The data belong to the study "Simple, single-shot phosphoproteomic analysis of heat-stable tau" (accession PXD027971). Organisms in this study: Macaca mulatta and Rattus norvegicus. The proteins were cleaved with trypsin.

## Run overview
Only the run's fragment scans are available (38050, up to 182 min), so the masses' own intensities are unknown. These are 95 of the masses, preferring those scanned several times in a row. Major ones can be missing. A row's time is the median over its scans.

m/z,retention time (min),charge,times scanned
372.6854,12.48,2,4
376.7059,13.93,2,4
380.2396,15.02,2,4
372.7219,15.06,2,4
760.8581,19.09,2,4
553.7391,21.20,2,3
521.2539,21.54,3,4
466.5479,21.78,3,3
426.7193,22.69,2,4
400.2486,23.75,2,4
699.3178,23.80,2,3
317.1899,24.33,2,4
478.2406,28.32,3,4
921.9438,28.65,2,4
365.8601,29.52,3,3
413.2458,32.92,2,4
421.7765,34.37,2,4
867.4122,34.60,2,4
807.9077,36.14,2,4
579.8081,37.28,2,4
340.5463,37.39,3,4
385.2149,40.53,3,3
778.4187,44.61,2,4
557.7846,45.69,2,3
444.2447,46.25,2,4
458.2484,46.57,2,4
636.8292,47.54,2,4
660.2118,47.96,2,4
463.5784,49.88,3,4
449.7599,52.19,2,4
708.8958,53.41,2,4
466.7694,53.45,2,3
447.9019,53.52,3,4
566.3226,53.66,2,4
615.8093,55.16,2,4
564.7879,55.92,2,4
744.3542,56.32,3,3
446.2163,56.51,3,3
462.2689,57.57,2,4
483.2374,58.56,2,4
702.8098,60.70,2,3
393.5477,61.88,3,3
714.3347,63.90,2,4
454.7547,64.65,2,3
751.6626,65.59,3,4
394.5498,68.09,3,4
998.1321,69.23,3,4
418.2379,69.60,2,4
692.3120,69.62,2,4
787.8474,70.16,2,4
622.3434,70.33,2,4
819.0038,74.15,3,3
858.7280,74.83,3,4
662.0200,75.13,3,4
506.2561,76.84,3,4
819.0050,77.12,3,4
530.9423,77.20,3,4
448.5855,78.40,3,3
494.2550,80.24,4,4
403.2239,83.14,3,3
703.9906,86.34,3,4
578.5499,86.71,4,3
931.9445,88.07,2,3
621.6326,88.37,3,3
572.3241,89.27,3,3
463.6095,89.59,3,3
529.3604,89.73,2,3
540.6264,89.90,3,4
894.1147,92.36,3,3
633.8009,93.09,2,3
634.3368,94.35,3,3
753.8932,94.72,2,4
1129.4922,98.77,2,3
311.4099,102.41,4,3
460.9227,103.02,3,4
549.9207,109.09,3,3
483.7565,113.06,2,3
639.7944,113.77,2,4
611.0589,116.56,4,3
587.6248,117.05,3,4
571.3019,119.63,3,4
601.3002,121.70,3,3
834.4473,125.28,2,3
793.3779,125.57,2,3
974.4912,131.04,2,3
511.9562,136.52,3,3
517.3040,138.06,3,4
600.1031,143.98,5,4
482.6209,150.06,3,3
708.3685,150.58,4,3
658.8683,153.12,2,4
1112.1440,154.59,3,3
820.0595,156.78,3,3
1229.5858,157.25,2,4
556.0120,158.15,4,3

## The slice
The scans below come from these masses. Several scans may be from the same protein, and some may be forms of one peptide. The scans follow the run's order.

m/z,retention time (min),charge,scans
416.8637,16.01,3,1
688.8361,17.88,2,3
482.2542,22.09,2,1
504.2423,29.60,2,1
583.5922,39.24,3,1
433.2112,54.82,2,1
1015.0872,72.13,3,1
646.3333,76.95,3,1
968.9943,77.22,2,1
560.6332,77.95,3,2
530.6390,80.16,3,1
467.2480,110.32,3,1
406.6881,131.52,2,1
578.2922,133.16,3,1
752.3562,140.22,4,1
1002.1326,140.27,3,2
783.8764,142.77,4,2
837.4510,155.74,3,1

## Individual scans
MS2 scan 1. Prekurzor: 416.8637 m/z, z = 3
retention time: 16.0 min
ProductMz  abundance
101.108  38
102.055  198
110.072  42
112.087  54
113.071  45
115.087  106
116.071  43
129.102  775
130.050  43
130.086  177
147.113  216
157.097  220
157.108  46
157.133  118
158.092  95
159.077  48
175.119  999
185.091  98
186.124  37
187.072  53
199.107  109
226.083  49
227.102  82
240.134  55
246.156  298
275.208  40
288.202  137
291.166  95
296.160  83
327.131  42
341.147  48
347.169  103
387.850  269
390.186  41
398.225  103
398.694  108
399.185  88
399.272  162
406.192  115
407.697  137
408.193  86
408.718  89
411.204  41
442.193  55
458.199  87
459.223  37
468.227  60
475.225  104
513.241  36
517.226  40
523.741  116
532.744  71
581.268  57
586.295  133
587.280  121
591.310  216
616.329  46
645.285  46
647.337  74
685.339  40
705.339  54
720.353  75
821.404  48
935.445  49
Fragment matches:
129.102 y1-H2O
387.850 y11³⁺
157.097 a2
147.113 y1
591.310 y6
102.055 immonium E
130.086 y1-NH3
523.741 y10-H2O²⁺
406.192 y4
185.091 b2
291.166 y3
296.160 y6²⁺
720.353 y7
532.744 y10²⁺
468.227 y9²⁺
581.268 y11²⁺
442.193 int. PENT
935.445 y9
341.147 int. PEN
821.404 y8
411.204 y8²⁺
101.108 immonium K
459.223 y9-H2O²⁺
Best match: SPENTEGKDGSK
P(correct): 90%
Protein: High mobility group nucleosome-binding domain-containing protein 3 (HMGN3, A0A1D5QS05)

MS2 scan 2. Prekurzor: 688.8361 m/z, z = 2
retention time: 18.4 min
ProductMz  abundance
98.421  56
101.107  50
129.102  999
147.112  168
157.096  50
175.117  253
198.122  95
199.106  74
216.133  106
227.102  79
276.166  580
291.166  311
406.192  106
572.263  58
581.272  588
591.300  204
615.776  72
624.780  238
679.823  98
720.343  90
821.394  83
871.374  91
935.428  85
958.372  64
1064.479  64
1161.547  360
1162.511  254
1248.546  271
Compared with scan 1, this peptide measures about 128.09 Da heavier. Recurring here: scan 1's y1, y3, y4, y6, y7, y8, y9 and y11²⁺.
Fragment matches:
129.102 y1-H2O
581.272 y11²⁺
1161.547 y11
291.166 y3
1248.546 y12
624.780 y12²⁺
591.300 y6
147.112 y1
216.133 b2
406.192 y4
679.823 parent-H2O²⁺
198.122 b2-H2O
720.343 y7
935.428 y9
821.394 y8
227.102 int. PE
199.106 b2-NH3
615.776 b12²⁺
1064.479 y10
572.263 b11²⁺
101.107 a1
Best match: KSPENTEGKDGSK
P(correct): 99%
Protein: High mobility group nucleosome-binding domain-containing protein 3 (HMGN3, A0A1D5QS05)

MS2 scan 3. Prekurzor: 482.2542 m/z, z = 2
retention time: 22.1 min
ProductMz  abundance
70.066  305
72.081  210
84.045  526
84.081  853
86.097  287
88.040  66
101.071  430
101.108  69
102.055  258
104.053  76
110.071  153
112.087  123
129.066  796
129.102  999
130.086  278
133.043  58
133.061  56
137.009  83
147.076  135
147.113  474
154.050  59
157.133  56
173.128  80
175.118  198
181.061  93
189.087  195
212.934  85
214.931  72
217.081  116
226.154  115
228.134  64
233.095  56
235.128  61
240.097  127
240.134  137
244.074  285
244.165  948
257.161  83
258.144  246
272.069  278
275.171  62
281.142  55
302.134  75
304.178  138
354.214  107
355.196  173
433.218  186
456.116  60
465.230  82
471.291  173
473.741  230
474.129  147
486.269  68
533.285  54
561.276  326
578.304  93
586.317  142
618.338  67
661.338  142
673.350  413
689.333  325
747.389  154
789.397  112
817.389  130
Fragment matches:
129.102 y1-H2O
84.081 immonium K-NH3
84.045 immonium E-H2O
147.113 y1
101.071 immonium Q
561.276 b4
689.333 b5
130.086 y1-NH3
102.055 immonium E
258.144 y2-NH3
473.741 parent-NH3²⁺
433.218 b3
661.338 a5
304.178 b2
817.389 b6
112.087 immonium R-NH3
789.397 a6
257.161 y2-H2O
101.108 immonium K
275.171 y2
281.142 b4²⁺
533.285 a4
Best match: RFEQQQK
P(correct): 95%
Protein: Synergin gamma (SYNRG, H9Z4W9)

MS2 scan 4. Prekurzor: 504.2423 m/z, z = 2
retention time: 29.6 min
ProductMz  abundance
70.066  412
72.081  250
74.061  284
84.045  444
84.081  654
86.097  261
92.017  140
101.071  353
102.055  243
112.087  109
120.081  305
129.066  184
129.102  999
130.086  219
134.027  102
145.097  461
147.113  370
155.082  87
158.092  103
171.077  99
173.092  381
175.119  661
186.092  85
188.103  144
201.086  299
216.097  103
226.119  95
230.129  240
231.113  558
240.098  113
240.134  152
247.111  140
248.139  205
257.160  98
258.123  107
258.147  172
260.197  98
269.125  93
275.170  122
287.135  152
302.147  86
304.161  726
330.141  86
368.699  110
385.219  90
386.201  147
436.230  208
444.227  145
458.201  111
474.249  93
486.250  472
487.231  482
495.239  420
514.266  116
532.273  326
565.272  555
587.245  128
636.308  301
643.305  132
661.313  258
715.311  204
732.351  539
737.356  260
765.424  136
Fragment matches:
129.102 y1-H2O
84.081 immonium K-NH3
732.351 y6
84.045 immonium E-H2O
495.239 parent-H2O²⁺
147.113 y1
101.071 a1
532.273 y4
120.081 immonium F
661.313 y5
102.055 immonium E
130.086 y1-NH3
248.139 a2
715.311 b6-H2O
258.147 y2-NH3
386.201 y3-NH3
643.305 y5-H2O
587.245 b5-H2O
275.170 y2
514.266 y4-H2O
458.201 b4-H2O
258.123 b2-H2O
257.160 y2-H2O
385.219 y3-H2O
330.141 b3-NH3
Best match: QFAEEQQK
P(correct): 99%
Protein: Synergin gamma (SYNRG, H9Z4W9)

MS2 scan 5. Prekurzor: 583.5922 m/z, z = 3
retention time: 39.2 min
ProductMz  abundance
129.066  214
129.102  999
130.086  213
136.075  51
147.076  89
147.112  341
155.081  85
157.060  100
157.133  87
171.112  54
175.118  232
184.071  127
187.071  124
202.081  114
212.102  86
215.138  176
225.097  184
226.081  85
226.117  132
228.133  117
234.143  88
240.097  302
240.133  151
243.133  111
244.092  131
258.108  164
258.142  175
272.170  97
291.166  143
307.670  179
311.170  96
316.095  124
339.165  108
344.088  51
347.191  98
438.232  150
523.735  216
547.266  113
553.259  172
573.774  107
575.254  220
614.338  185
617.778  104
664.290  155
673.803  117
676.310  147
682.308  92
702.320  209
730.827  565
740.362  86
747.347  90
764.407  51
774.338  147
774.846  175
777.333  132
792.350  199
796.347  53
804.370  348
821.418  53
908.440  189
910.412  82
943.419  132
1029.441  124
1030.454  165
Fragment matches:
730.827 y14²⁺
175.118 y1
523.735 y9²⁺
702.320 y13²⁺
614.338 y5
307.670 y5²⁺
774.846 y15²⁺ isotope
774.338 y15²⁺
184.071 b3-H2O
1029.441 y9-NH3
673.803 y12²⁺
202.081 b3
272.170 y2
Best match: GGSSGGSNVGMEDGERPR
P(correct): 90%
Protein: Protein PRRC2A (PRRC2A, Q5TM26)

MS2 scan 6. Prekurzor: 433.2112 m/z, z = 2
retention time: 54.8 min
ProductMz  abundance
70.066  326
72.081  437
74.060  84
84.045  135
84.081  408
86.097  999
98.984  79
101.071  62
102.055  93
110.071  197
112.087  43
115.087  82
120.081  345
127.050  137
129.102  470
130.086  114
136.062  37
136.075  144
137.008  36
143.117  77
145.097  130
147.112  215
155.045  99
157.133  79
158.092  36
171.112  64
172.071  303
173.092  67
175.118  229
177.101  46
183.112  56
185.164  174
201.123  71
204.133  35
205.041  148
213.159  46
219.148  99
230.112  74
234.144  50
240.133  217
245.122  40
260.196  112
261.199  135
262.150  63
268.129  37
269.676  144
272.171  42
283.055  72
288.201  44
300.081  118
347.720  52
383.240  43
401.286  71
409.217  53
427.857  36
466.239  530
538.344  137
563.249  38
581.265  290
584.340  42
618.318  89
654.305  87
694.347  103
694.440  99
Fragment matches:
86.097 immonium L/I
466.239 y4
120.081 immonium F
172.071 b2
581.265 y5
175.118 y1
694.347 y6
155.045 b2-NH3
262.150 y2
409.217 y3
112.087 immonium R-NH3
245.122 y2-NH3
268.129 b3-NH3
158.092 y1-NH3
Best match: GNLDGFSR
P(correct): 99%
Protein: Synergin gamma (SYNRG, H9Z4W9)

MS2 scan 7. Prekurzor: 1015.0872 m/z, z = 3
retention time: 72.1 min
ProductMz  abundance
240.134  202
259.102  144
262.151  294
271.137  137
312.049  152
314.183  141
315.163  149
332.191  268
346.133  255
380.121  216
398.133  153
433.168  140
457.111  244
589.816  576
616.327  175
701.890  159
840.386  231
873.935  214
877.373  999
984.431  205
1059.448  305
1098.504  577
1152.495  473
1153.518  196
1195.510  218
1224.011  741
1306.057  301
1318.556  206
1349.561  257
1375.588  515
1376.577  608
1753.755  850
Fragment matches:
877.373 y20²⁺
1753.755 y20
1224.011 y28²⁺
1375.588 y16
1059.448 y23²⁺
332.191 y3
346.133 b4
840.386 y9
1195.510 y27²⁺
1318.556 y15
984.431 y11
315.163 y3-NH3
259.102 int. SGN
314.183 y3-H2O
433.168 b5
Best match: SSGNSYGSGGASYNPGSHGGYGGGSGGGSSYQGK with an M+1 precursor
P(correct): 90%
Protein: Interleukin enhancer binding factor 3 (ILF3, F7FLC1)

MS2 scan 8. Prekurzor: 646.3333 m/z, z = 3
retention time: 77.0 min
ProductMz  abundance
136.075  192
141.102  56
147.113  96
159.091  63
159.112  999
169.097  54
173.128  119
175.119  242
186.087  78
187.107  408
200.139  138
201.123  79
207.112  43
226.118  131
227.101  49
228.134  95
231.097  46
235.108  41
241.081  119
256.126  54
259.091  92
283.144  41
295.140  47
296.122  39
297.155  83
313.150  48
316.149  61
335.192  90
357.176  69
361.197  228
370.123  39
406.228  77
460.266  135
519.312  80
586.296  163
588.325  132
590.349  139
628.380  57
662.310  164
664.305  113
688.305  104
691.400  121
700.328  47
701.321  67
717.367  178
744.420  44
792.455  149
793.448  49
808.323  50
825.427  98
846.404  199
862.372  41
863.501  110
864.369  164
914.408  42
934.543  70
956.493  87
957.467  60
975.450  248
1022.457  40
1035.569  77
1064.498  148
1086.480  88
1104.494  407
Fragment matches:
159.112 a2
187.107 b2
590.349 y6
691.400 y7
147.113 y1
335.192 y3
519.312 y5
406.228 y4
357.176 b4-H2O
169.097 b2-H2O
256.126 b3-H2O
313.150 int. PQS
295.140 int. PQS-H2O
Best match: SVSTPQSTGSAAATTALASTK
P(correct): 90%
Protein: Synergin gamma (SYNRG, H9Z4W9)
Another precursor seems to contribute: SVEEEEQVWR (2+), giving y1 175.119, b3 316.149, y2 361.197, y3 460.266, y4 588.325, y5 717.367, y6 846.404, y7 975.450, y8 1104.494

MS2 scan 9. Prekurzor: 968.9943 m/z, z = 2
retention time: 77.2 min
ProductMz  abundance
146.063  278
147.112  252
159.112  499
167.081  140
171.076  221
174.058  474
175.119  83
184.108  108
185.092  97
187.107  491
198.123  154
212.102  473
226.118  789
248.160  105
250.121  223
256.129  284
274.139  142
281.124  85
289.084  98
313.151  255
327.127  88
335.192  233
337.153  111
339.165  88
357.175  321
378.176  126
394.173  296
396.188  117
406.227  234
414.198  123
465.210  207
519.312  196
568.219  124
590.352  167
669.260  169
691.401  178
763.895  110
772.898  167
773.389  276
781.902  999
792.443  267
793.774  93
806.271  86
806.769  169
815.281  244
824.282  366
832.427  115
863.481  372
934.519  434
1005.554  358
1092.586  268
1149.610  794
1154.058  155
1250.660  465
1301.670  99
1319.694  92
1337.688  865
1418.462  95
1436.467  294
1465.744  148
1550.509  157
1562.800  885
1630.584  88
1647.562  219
Same neutral mass as scan 8, at another charge and at about the same time. Recurring here: scan 8's b2, y1, y3, y4, y5, y6 and y7.
Fragment matches:
781.902 y17²⁺
1562.800 y17
1337.688 y15
1149.610 y13
226.118 int. PQ
159.112 a2
187.107 b2
1250.660 y14
934.519 y10
863.481 y9
1005.554 y11
357.175 b4-H2O
256.129 b3-H2O
773.389 y17-NH3²⁺
1092.586 y12
792.443 y8
313.151 int. PQS
147.112 y1
406.227 y4
335.192 y3
519.312 y5
691.401 y7
590.352 y6
772.898 y17-H2O²⁺
198.123 int. PQ-CO
1465.744 y16
274.139 b3
414.198 int. STPQ
832.427 y18²⁺
248.160 y2
Best match: SVSTPQSTGSAAATTALASTK
P(correct): 99%
Protein: Synergin gamma (SYNRG, H9Z4W9)

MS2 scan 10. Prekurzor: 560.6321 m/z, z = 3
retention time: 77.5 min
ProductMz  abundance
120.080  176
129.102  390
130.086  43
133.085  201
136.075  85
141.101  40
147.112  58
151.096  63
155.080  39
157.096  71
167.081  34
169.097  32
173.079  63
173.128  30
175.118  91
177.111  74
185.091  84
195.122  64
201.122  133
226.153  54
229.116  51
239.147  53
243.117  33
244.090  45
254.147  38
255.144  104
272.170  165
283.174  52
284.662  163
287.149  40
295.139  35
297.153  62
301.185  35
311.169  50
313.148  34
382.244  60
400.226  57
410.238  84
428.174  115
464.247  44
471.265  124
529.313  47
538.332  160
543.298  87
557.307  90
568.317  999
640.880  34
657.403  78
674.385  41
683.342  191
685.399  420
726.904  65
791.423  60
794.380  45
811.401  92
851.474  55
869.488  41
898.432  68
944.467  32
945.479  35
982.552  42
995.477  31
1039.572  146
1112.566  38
Fragment matches:
568.317 y5
685.399 b7
129.102 int. GV-CO
133.085 b3-H2O²⁺
683.342 y6
120.080 immonium F
272.170 y2
284.662 y5²⁺
538.332 b6
471.265 y4
428.174 int. PSQD
255.144 y2-NH3
811.401 y7
175.118 y1
557.307 int. PGVGVF
185.091 int. PS
410.238 int. PGVGV
657.403 a7
157.096 int. GV
898.432 y8
297.153 int. PAQ
382.244 b4
400.226 y3
851.474 b9-H2O
226.153 b2
283.174 b3
311.169 int. PGVG
794.380 y7-NH3
244.090 int. QD
869.488 b9
141.101 int. PA-CO
155.080 int. PG
1112.566 b11
254.147 int. PGV
295.139 int. PSQ-H2O
167.081 int. PS-H2O
313.148 int. PSQ
169.097 int. PA
995.477 y9
Best match: KPGVGVFPSQDPAQPR
P(correct): 99%
Protein: Synergin gamma (SYNRG, H9Z4W9)

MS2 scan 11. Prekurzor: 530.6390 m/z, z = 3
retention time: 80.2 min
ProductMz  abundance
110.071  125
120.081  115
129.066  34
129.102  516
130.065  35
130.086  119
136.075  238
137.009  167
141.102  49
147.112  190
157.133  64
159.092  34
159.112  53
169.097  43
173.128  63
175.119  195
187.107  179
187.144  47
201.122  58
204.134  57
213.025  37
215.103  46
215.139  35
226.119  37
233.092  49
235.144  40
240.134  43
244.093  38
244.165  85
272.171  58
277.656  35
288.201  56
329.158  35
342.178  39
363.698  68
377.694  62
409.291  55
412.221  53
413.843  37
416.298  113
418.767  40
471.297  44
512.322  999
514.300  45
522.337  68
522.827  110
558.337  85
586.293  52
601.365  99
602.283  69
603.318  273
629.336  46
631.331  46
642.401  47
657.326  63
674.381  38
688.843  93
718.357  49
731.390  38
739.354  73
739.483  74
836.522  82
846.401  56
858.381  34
Fragment matches:
129.102 y1-H2O
147.112 y1
130.086 y1-NH3
244.165 y2
836.522 y8
739.483 y7
657.326 b6
377.694 b7²⁺
586.293 b5
629.336 a6
418.767 y8²⁺
329.158 b3
Best match: RGDKEAPPPALLTPK
P(correct): 90%
Protein: Protein PRRC2A (PRRC2A, Q5TM26)

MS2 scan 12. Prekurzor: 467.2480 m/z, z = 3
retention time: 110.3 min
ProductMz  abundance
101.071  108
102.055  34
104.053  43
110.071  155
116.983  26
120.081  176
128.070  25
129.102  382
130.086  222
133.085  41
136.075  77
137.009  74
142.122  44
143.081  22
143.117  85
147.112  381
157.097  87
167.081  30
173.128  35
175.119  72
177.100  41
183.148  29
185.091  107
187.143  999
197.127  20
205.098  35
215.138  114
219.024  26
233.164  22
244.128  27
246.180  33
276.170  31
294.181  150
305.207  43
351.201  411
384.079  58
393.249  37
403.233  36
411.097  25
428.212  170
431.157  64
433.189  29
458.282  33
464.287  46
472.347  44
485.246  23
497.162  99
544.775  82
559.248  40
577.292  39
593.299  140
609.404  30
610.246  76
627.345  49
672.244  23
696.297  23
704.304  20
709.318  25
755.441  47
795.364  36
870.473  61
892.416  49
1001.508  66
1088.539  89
Fragment matches:
187.143 a2
129.102 y1-H2O
147.112 y1
130.086 y1-NH3
120.081 immonium F
294.181 y2
593.299 y10²⁺
215.138 b2
185.091 int. PS
1088.539 y9
157.097 int. PS-CO
544.775 y9²⁺
136.075 immonium Y
1001.508 y8
431.157 int. PSMD
870.473 y7
627.345 y5
755.441 y6
464.287 y4
104.053 immonium M
559.248 int. PSMDK
393.249 y3
276.170 y2-H2O
167.081 int. PS-H2O
244.128 int. DK
197.127 y3²⁺
Best match: TLPSMDKYAVFK
P(correct): 99%
Protein: Synergin gamma (SYNRG, H9Z4W9)

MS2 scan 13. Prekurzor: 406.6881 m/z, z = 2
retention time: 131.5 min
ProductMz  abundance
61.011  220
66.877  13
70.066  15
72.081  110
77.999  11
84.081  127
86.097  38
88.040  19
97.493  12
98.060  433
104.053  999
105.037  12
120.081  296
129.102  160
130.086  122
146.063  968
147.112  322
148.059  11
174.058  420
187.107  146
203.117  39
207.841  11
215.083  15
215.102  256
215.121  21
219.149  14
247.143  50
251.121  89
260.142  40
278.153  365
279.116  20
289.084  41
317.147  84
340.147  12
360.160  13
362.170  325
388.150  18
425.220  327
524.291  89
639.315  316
Fragment matches: -
Best match: none found

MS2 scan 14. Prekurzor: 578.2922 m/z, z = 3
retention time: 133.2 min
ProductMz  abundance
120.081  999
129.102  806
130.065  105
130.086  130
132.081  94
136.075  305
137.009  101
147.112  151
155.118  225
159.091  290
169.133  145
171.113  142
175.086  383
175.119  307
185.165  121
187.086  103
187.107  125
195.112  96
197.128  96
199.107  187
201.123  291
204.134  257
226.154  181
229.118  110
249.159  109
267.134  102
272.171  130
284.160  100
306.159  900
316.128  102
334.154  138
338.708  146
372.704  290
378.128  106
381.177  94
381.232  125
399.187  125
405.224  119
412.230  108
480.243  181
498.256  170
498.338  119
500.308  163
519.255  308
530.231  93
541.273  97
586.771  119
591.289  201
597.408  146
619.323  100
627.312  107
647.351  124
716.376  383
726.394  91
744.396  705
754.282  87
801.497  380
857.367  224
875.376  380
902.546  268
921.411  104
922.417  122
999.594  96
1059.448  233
Fragment matches:
744.396 y6
875.376 b8
175.119 y1
372.704 y6²⁺
857.367 b8-H2O
591.289 b6-H3PO4
647.351 y5
586.771 b11²⁺
726.394 y6-H2O
Best match: EHIAAS(+79.97)VSIPSEKQR with an M+1 precursor
P(correct): 15%
Also possible: EHIAASVS(+79.97)IPSEKQR with an M+1 precursor, probability 10%; S(+79.97)VGEARGPPPPKAHPR, probability 5%
Protein: Large proline-rich protein BAG6 (Bag6, Q6MG49, Rattus norvegicus), if the peptide is right

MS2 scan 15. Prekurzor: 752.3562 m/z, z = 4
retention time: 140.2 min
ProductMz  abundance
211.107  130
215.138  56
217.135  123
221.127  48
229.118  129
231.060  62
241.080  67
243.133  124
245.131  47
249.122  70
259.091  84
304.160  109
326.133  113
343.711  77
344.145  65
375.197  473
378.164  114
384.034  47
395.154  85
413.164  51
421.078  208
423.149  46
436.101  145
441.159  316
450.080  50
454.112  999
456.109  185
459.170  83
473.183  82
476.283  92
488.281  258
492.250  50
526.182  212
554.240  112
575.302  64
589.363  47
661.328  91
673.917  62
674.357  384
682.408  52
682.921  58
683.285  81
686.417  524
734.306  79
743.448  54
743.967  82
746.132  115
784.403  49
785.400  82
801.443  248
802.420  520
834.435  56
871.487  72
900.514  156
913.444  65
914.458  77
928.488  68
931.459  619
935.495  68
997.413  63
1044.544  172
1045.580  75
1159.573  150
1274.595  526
Fragment matches:
686.417 y6
801.443 y7
900.514 y8
217.135 a2
476.283 y4
734.306 b7
343.711 y6²⁺
245.131 b2
589.363 y5
Best match: MLTESGDPEKEEEEEEELVDPLTTVR with an M+2 precursor
P(correct): 90%
Protein: Cytochrome b-c1 complex subunit 6 (EGK_00714, G7MGR1)

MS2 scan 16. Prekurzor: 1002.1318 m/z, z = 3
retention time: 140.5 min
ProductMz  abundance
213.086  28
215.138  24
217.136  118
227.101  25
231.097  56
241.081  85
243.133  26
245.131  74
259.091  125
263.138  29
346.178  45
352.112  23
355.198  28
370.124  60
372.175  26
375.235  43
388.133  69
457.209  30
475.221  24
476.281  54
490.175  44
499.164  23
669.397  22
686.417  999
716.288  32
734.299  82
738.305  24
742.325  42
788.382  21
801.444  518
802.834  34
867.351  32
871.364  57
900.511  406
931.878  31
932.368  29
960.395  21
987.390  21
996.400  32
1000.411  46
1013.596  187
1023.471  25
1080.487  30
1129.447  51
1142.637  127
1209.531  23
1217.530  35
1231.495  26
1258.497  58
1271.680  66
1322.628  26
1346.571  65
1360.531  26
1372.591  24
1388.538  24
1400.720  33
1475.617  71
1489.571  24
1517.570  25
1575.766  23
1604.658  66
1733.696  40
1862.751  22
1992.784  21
Fragment matches:
686.417 y6
801.444 y7
900.511 y8
1013.596 y9
1142.637 y10
259.091 int. EE
217.136 a2
241.081 int. EE-H2O
734.299 b7
245.131 b2
1475.617 b13
388.133 int. EEE
1271.680 y11
1604.658 b14
1346.571 b12
370.124 int. EEE-H2O
231.097 int. TE
476.281 y4
346.178 b3
375.235 y3
742.325 int. PEKEEE
1733.696 b15
1217.530 b11
802.834 b14²⁺
1400.720 y12
716.288 b7-H2O
996.400 b17²⁺
867.351 b15²⁺
931.878 b16²⁺
457.209 b4-H2O
355.198 int. PEK
213.086 int. DP
243.133 int. EL
372.175 int. EEL
227.101 int. PE
475.221 b4
738.305 b13²⁺
215.138 int. LT
669.397 y6-NH3
1862.751 b16
987.390 b17-H2O²⁺
960.395 b9
Best match: MLTESGDPEKEEEEEEELVDPLTTVR
P(correct): 99%
Protein: Cytochrome b-c1 complex subunit 6 (EGK_00714, G7MGR1)

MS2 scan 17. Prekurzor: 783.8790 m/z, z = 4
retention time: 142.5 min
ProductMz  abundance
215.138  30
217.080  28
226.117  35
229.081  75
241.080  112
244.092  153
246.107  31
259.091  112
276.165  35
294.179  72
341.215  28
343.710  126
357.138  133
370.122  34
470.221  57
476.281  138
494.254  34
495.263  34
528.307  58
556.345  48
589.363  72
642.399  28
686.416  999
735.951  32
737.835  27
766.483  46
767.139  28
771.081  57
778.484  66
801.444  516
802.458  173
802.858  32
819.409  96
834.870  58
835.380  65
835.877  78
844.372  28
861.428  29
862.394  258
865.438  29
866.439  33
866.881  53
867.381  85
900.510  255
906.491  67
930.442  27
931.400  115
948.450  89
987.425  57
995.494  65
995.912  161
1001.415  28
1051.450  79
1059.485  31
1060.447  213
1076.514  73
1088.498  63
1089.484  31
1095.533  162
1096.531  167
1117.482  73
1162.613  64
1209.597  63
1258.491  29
Against scan 16, this peptide measures about 128.11 Da heavier. Shared peaks include that scan's y4, y6, y7 and y8. Shifted by that mass, divided by the ion's charge: that scan's b7 to 862.394 (b8 here), b9 to 1088.498 (b10 here), b14²⁺ to 866.881 (b15²⁺ here), b15²⁺ to 931.400 (b16²⁺ here), b16²⁺ to 995.912 (b17²⁺ here).
Fragment matches:
686.416 y6
801.444 y7
862.394 b8
900.510 y8
1060.447 b18²⁺
995.912 b17²⁺
476.281 y4
357.138 int. SGDP
343.710 y6²⁺
931.400 b16²⁺
241.080 int. EE-H2O
259.091 int. EE
867.381 b15²⁺ isotope
589.363 y5
1088.498 b10
470.221 int. DPEK
866.881 b15²⁺
215.138 int. LT
217.080 int. ES
737.835 b13²⁺
Best match: KMLTESGDPEKEEEEEEELVDPLTTVR
P(correct): 90%
Protein: Cytochrome b-c1 complex subunit 6 (EGK_00714, G7MGR1)

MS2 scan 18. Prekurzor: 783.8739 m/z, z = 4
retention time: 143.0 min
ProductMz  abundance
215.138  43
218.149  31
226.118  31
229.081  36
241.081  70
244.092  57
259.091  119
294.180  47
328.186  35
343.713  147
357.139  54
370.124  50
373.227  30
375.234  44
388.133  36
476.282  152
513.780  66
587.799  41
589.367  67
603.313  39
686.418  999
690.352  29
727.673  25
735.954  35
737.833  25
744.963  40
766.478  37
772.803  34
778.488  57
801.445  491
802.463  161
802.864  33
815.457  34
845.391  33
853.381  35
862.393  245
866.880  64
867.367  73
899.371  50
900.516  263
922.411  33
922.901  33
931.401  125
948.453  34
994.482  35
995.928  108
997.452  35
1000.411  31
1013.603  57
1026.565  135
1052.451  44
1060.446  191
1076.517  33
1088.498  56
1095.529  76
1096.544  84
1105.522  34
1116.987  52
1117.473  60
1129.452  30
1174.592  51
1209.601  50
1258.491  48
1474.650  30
The same precursor as scan 17. Recurring here: scan 17's b17²⁺, b18²⁺, y4, y5, y6, y6²⁺, y7 and y8.
Fragment matches:
686.418 y6
801.445 y7
900.516 y8
862.393 b8
1060.446 b18²⁺
476.282 y4
343.713 y6²⁺
931.401 b16²⁺
259.091 int. EE
995.928 b17²⁺
241.081 int. EE-H2O
589.367 y5
866.880 b15²⁺
1013.603 y9
1088.498 b10
357.139 int. SGDP
1116.987 b19²⁺
370.124 int. EEE-H2O
375.234 y3
215.138 int. LT
603.313 b5
388.133 int. EEE
328.186 int. LVD
922.901 b16-NH3²⁺
373.227 b3
1474.650 b13
690.352 b6
737.833 b13²⁺
Best match: KMLTESGDPEKEEEEEEELVDPLTTVR
P(correct): 99%
Protein: Cytochrome b-c1 complex subunit 6 (EGK_00714, G7MGR1)

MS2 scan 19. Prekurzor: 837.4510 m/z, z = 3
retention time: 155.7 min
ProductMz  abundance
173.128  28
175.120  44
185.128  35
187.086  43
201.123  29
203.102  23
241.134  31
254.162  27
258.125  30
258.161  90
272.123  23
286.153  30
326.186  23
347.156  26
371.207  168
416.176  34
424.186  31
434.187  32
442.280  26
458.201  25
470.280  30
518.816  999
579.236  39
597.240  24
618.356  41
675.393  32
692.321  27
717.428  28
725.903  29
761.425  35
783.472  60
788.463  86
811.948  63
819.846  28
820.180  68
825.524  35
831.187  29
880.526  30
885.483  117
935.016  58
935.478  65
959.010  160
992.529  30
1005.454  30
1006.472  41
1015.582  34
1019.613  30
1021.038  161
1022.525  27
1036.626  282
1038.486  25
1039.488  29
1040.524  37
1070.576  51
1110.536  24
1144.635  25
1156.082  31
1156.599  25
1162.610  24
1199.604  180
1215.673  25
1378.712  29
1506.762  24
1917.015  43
Fragment matches:
518.816 y9²⁺
1036.626 y9
371.207 b3
1021.038 y19²⁺
885.483 y16²⁺
258.161 int. WV-CO
811.948 y15²⁺
783.472 y7
935.016 y17²⁺
1070.576 y20²⁺
175.120 y1
185.128 b2
761.425 y14²⁺
286.153 int. WV
470.280 b4
258.125 int. AW
1019.613 y9-NH3
992.529 y18²⁺
725.903 y13²⁺
254.162 int. PR
442.280 a4
458.201 int. WVGD
272.123 int. VGD
Best match: LAWVGDVFTATPTDPRPLTSPLR
P(correct): 99%
Protein: Protein PRRC2A (PRRC2A, Q5TM26)

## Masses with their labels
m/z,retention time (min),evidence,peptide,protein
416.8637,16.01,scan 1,SPENTEGKDGSK,HMGN3
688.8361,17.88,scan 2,KSPENTEGKDGSK,HMGN3
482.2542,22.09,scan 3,RFEQQQK,SYNRG
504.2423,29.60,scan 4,QFAEEQQK,SYNRG
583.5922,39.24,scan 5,GGSSGGSNVGMEDGERPR,PRRC2A
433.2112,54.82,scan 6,GNLDGFSR,SYNRG
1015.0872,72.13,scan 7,SSGNSYGSGGASYNPGSHGGYGGGSGGGSSYQGK with an M+1 precursor,ILF3
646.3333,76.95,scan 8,SVSTPQSTGSAAATTALASTK,SYNRG
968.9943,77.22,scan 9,SVSTPQSTGSAAATTALASTK,SYNRG
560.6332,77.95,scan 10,KPGVGVFPSQDPAQPR,SYNRG
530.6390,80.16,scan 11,RGDKEAPPPALLTPK,PRRC2A
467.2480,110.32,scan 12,TLPSMDKYAVFK,SYNRG
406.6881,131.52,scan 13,no label,-
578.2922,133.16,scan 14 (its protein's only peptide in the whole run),EHIAAS(+79.97)VSIPSEKQR with an M+1 precursor (only a guess),"Bag6, if the peptide is right (rests on one peptide)"
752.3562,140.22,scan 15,MLTESGDPEKEEEEEEELVDPLTTVR with an M+2 precursor,Cytochrome b-c1 complex subunit 6 (G7MGR1)
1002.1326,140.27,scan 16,MLTESGDPEKEEEEEEELVDPLTTVR,Cytochrome b-c1 complex subunit 6 (G7MGR1)
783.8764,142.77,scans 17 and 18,KMLTESGDPEKEEEEEEELVDPLTTVR,Cytochrome b-c1 complex subunit 6 (G7MGR1)
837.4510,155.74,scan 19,LAWVGDVFTATPTDPRPLTSPLR,PRRC2A

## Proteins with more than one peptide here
- Scans 1 and 2: 2 peptides of High mobility group nucleosome-binding domain-containing protein 3 (HMGN3, A0A1D5QS05). These scans cover residues 5-17 of its 130 residues.
- Scans 3, 4, 6, 8, 9, 10 and 12: 6 peptides of Synergin gamma (SYNRG, H9Z4W9). These scans cover residues 118-132, 174-181, 195-210, 429-440 and 564-584 of its 1236 residues.
- Scans 5, 11 and 19: 3 peptides of Protein PRRC2A (PRRC2A, Q5TM26). These scans cover residues 789-811, 1227-1244 and 1338-1352 of its 2160 residues.
- Scans 15, 16, 17 and 18: 2 peptides of Cytochrome b-c1 complex subunit 6 (EGK_00714, G7MGR1). These scans cover residues 8-34 of its 91 residues.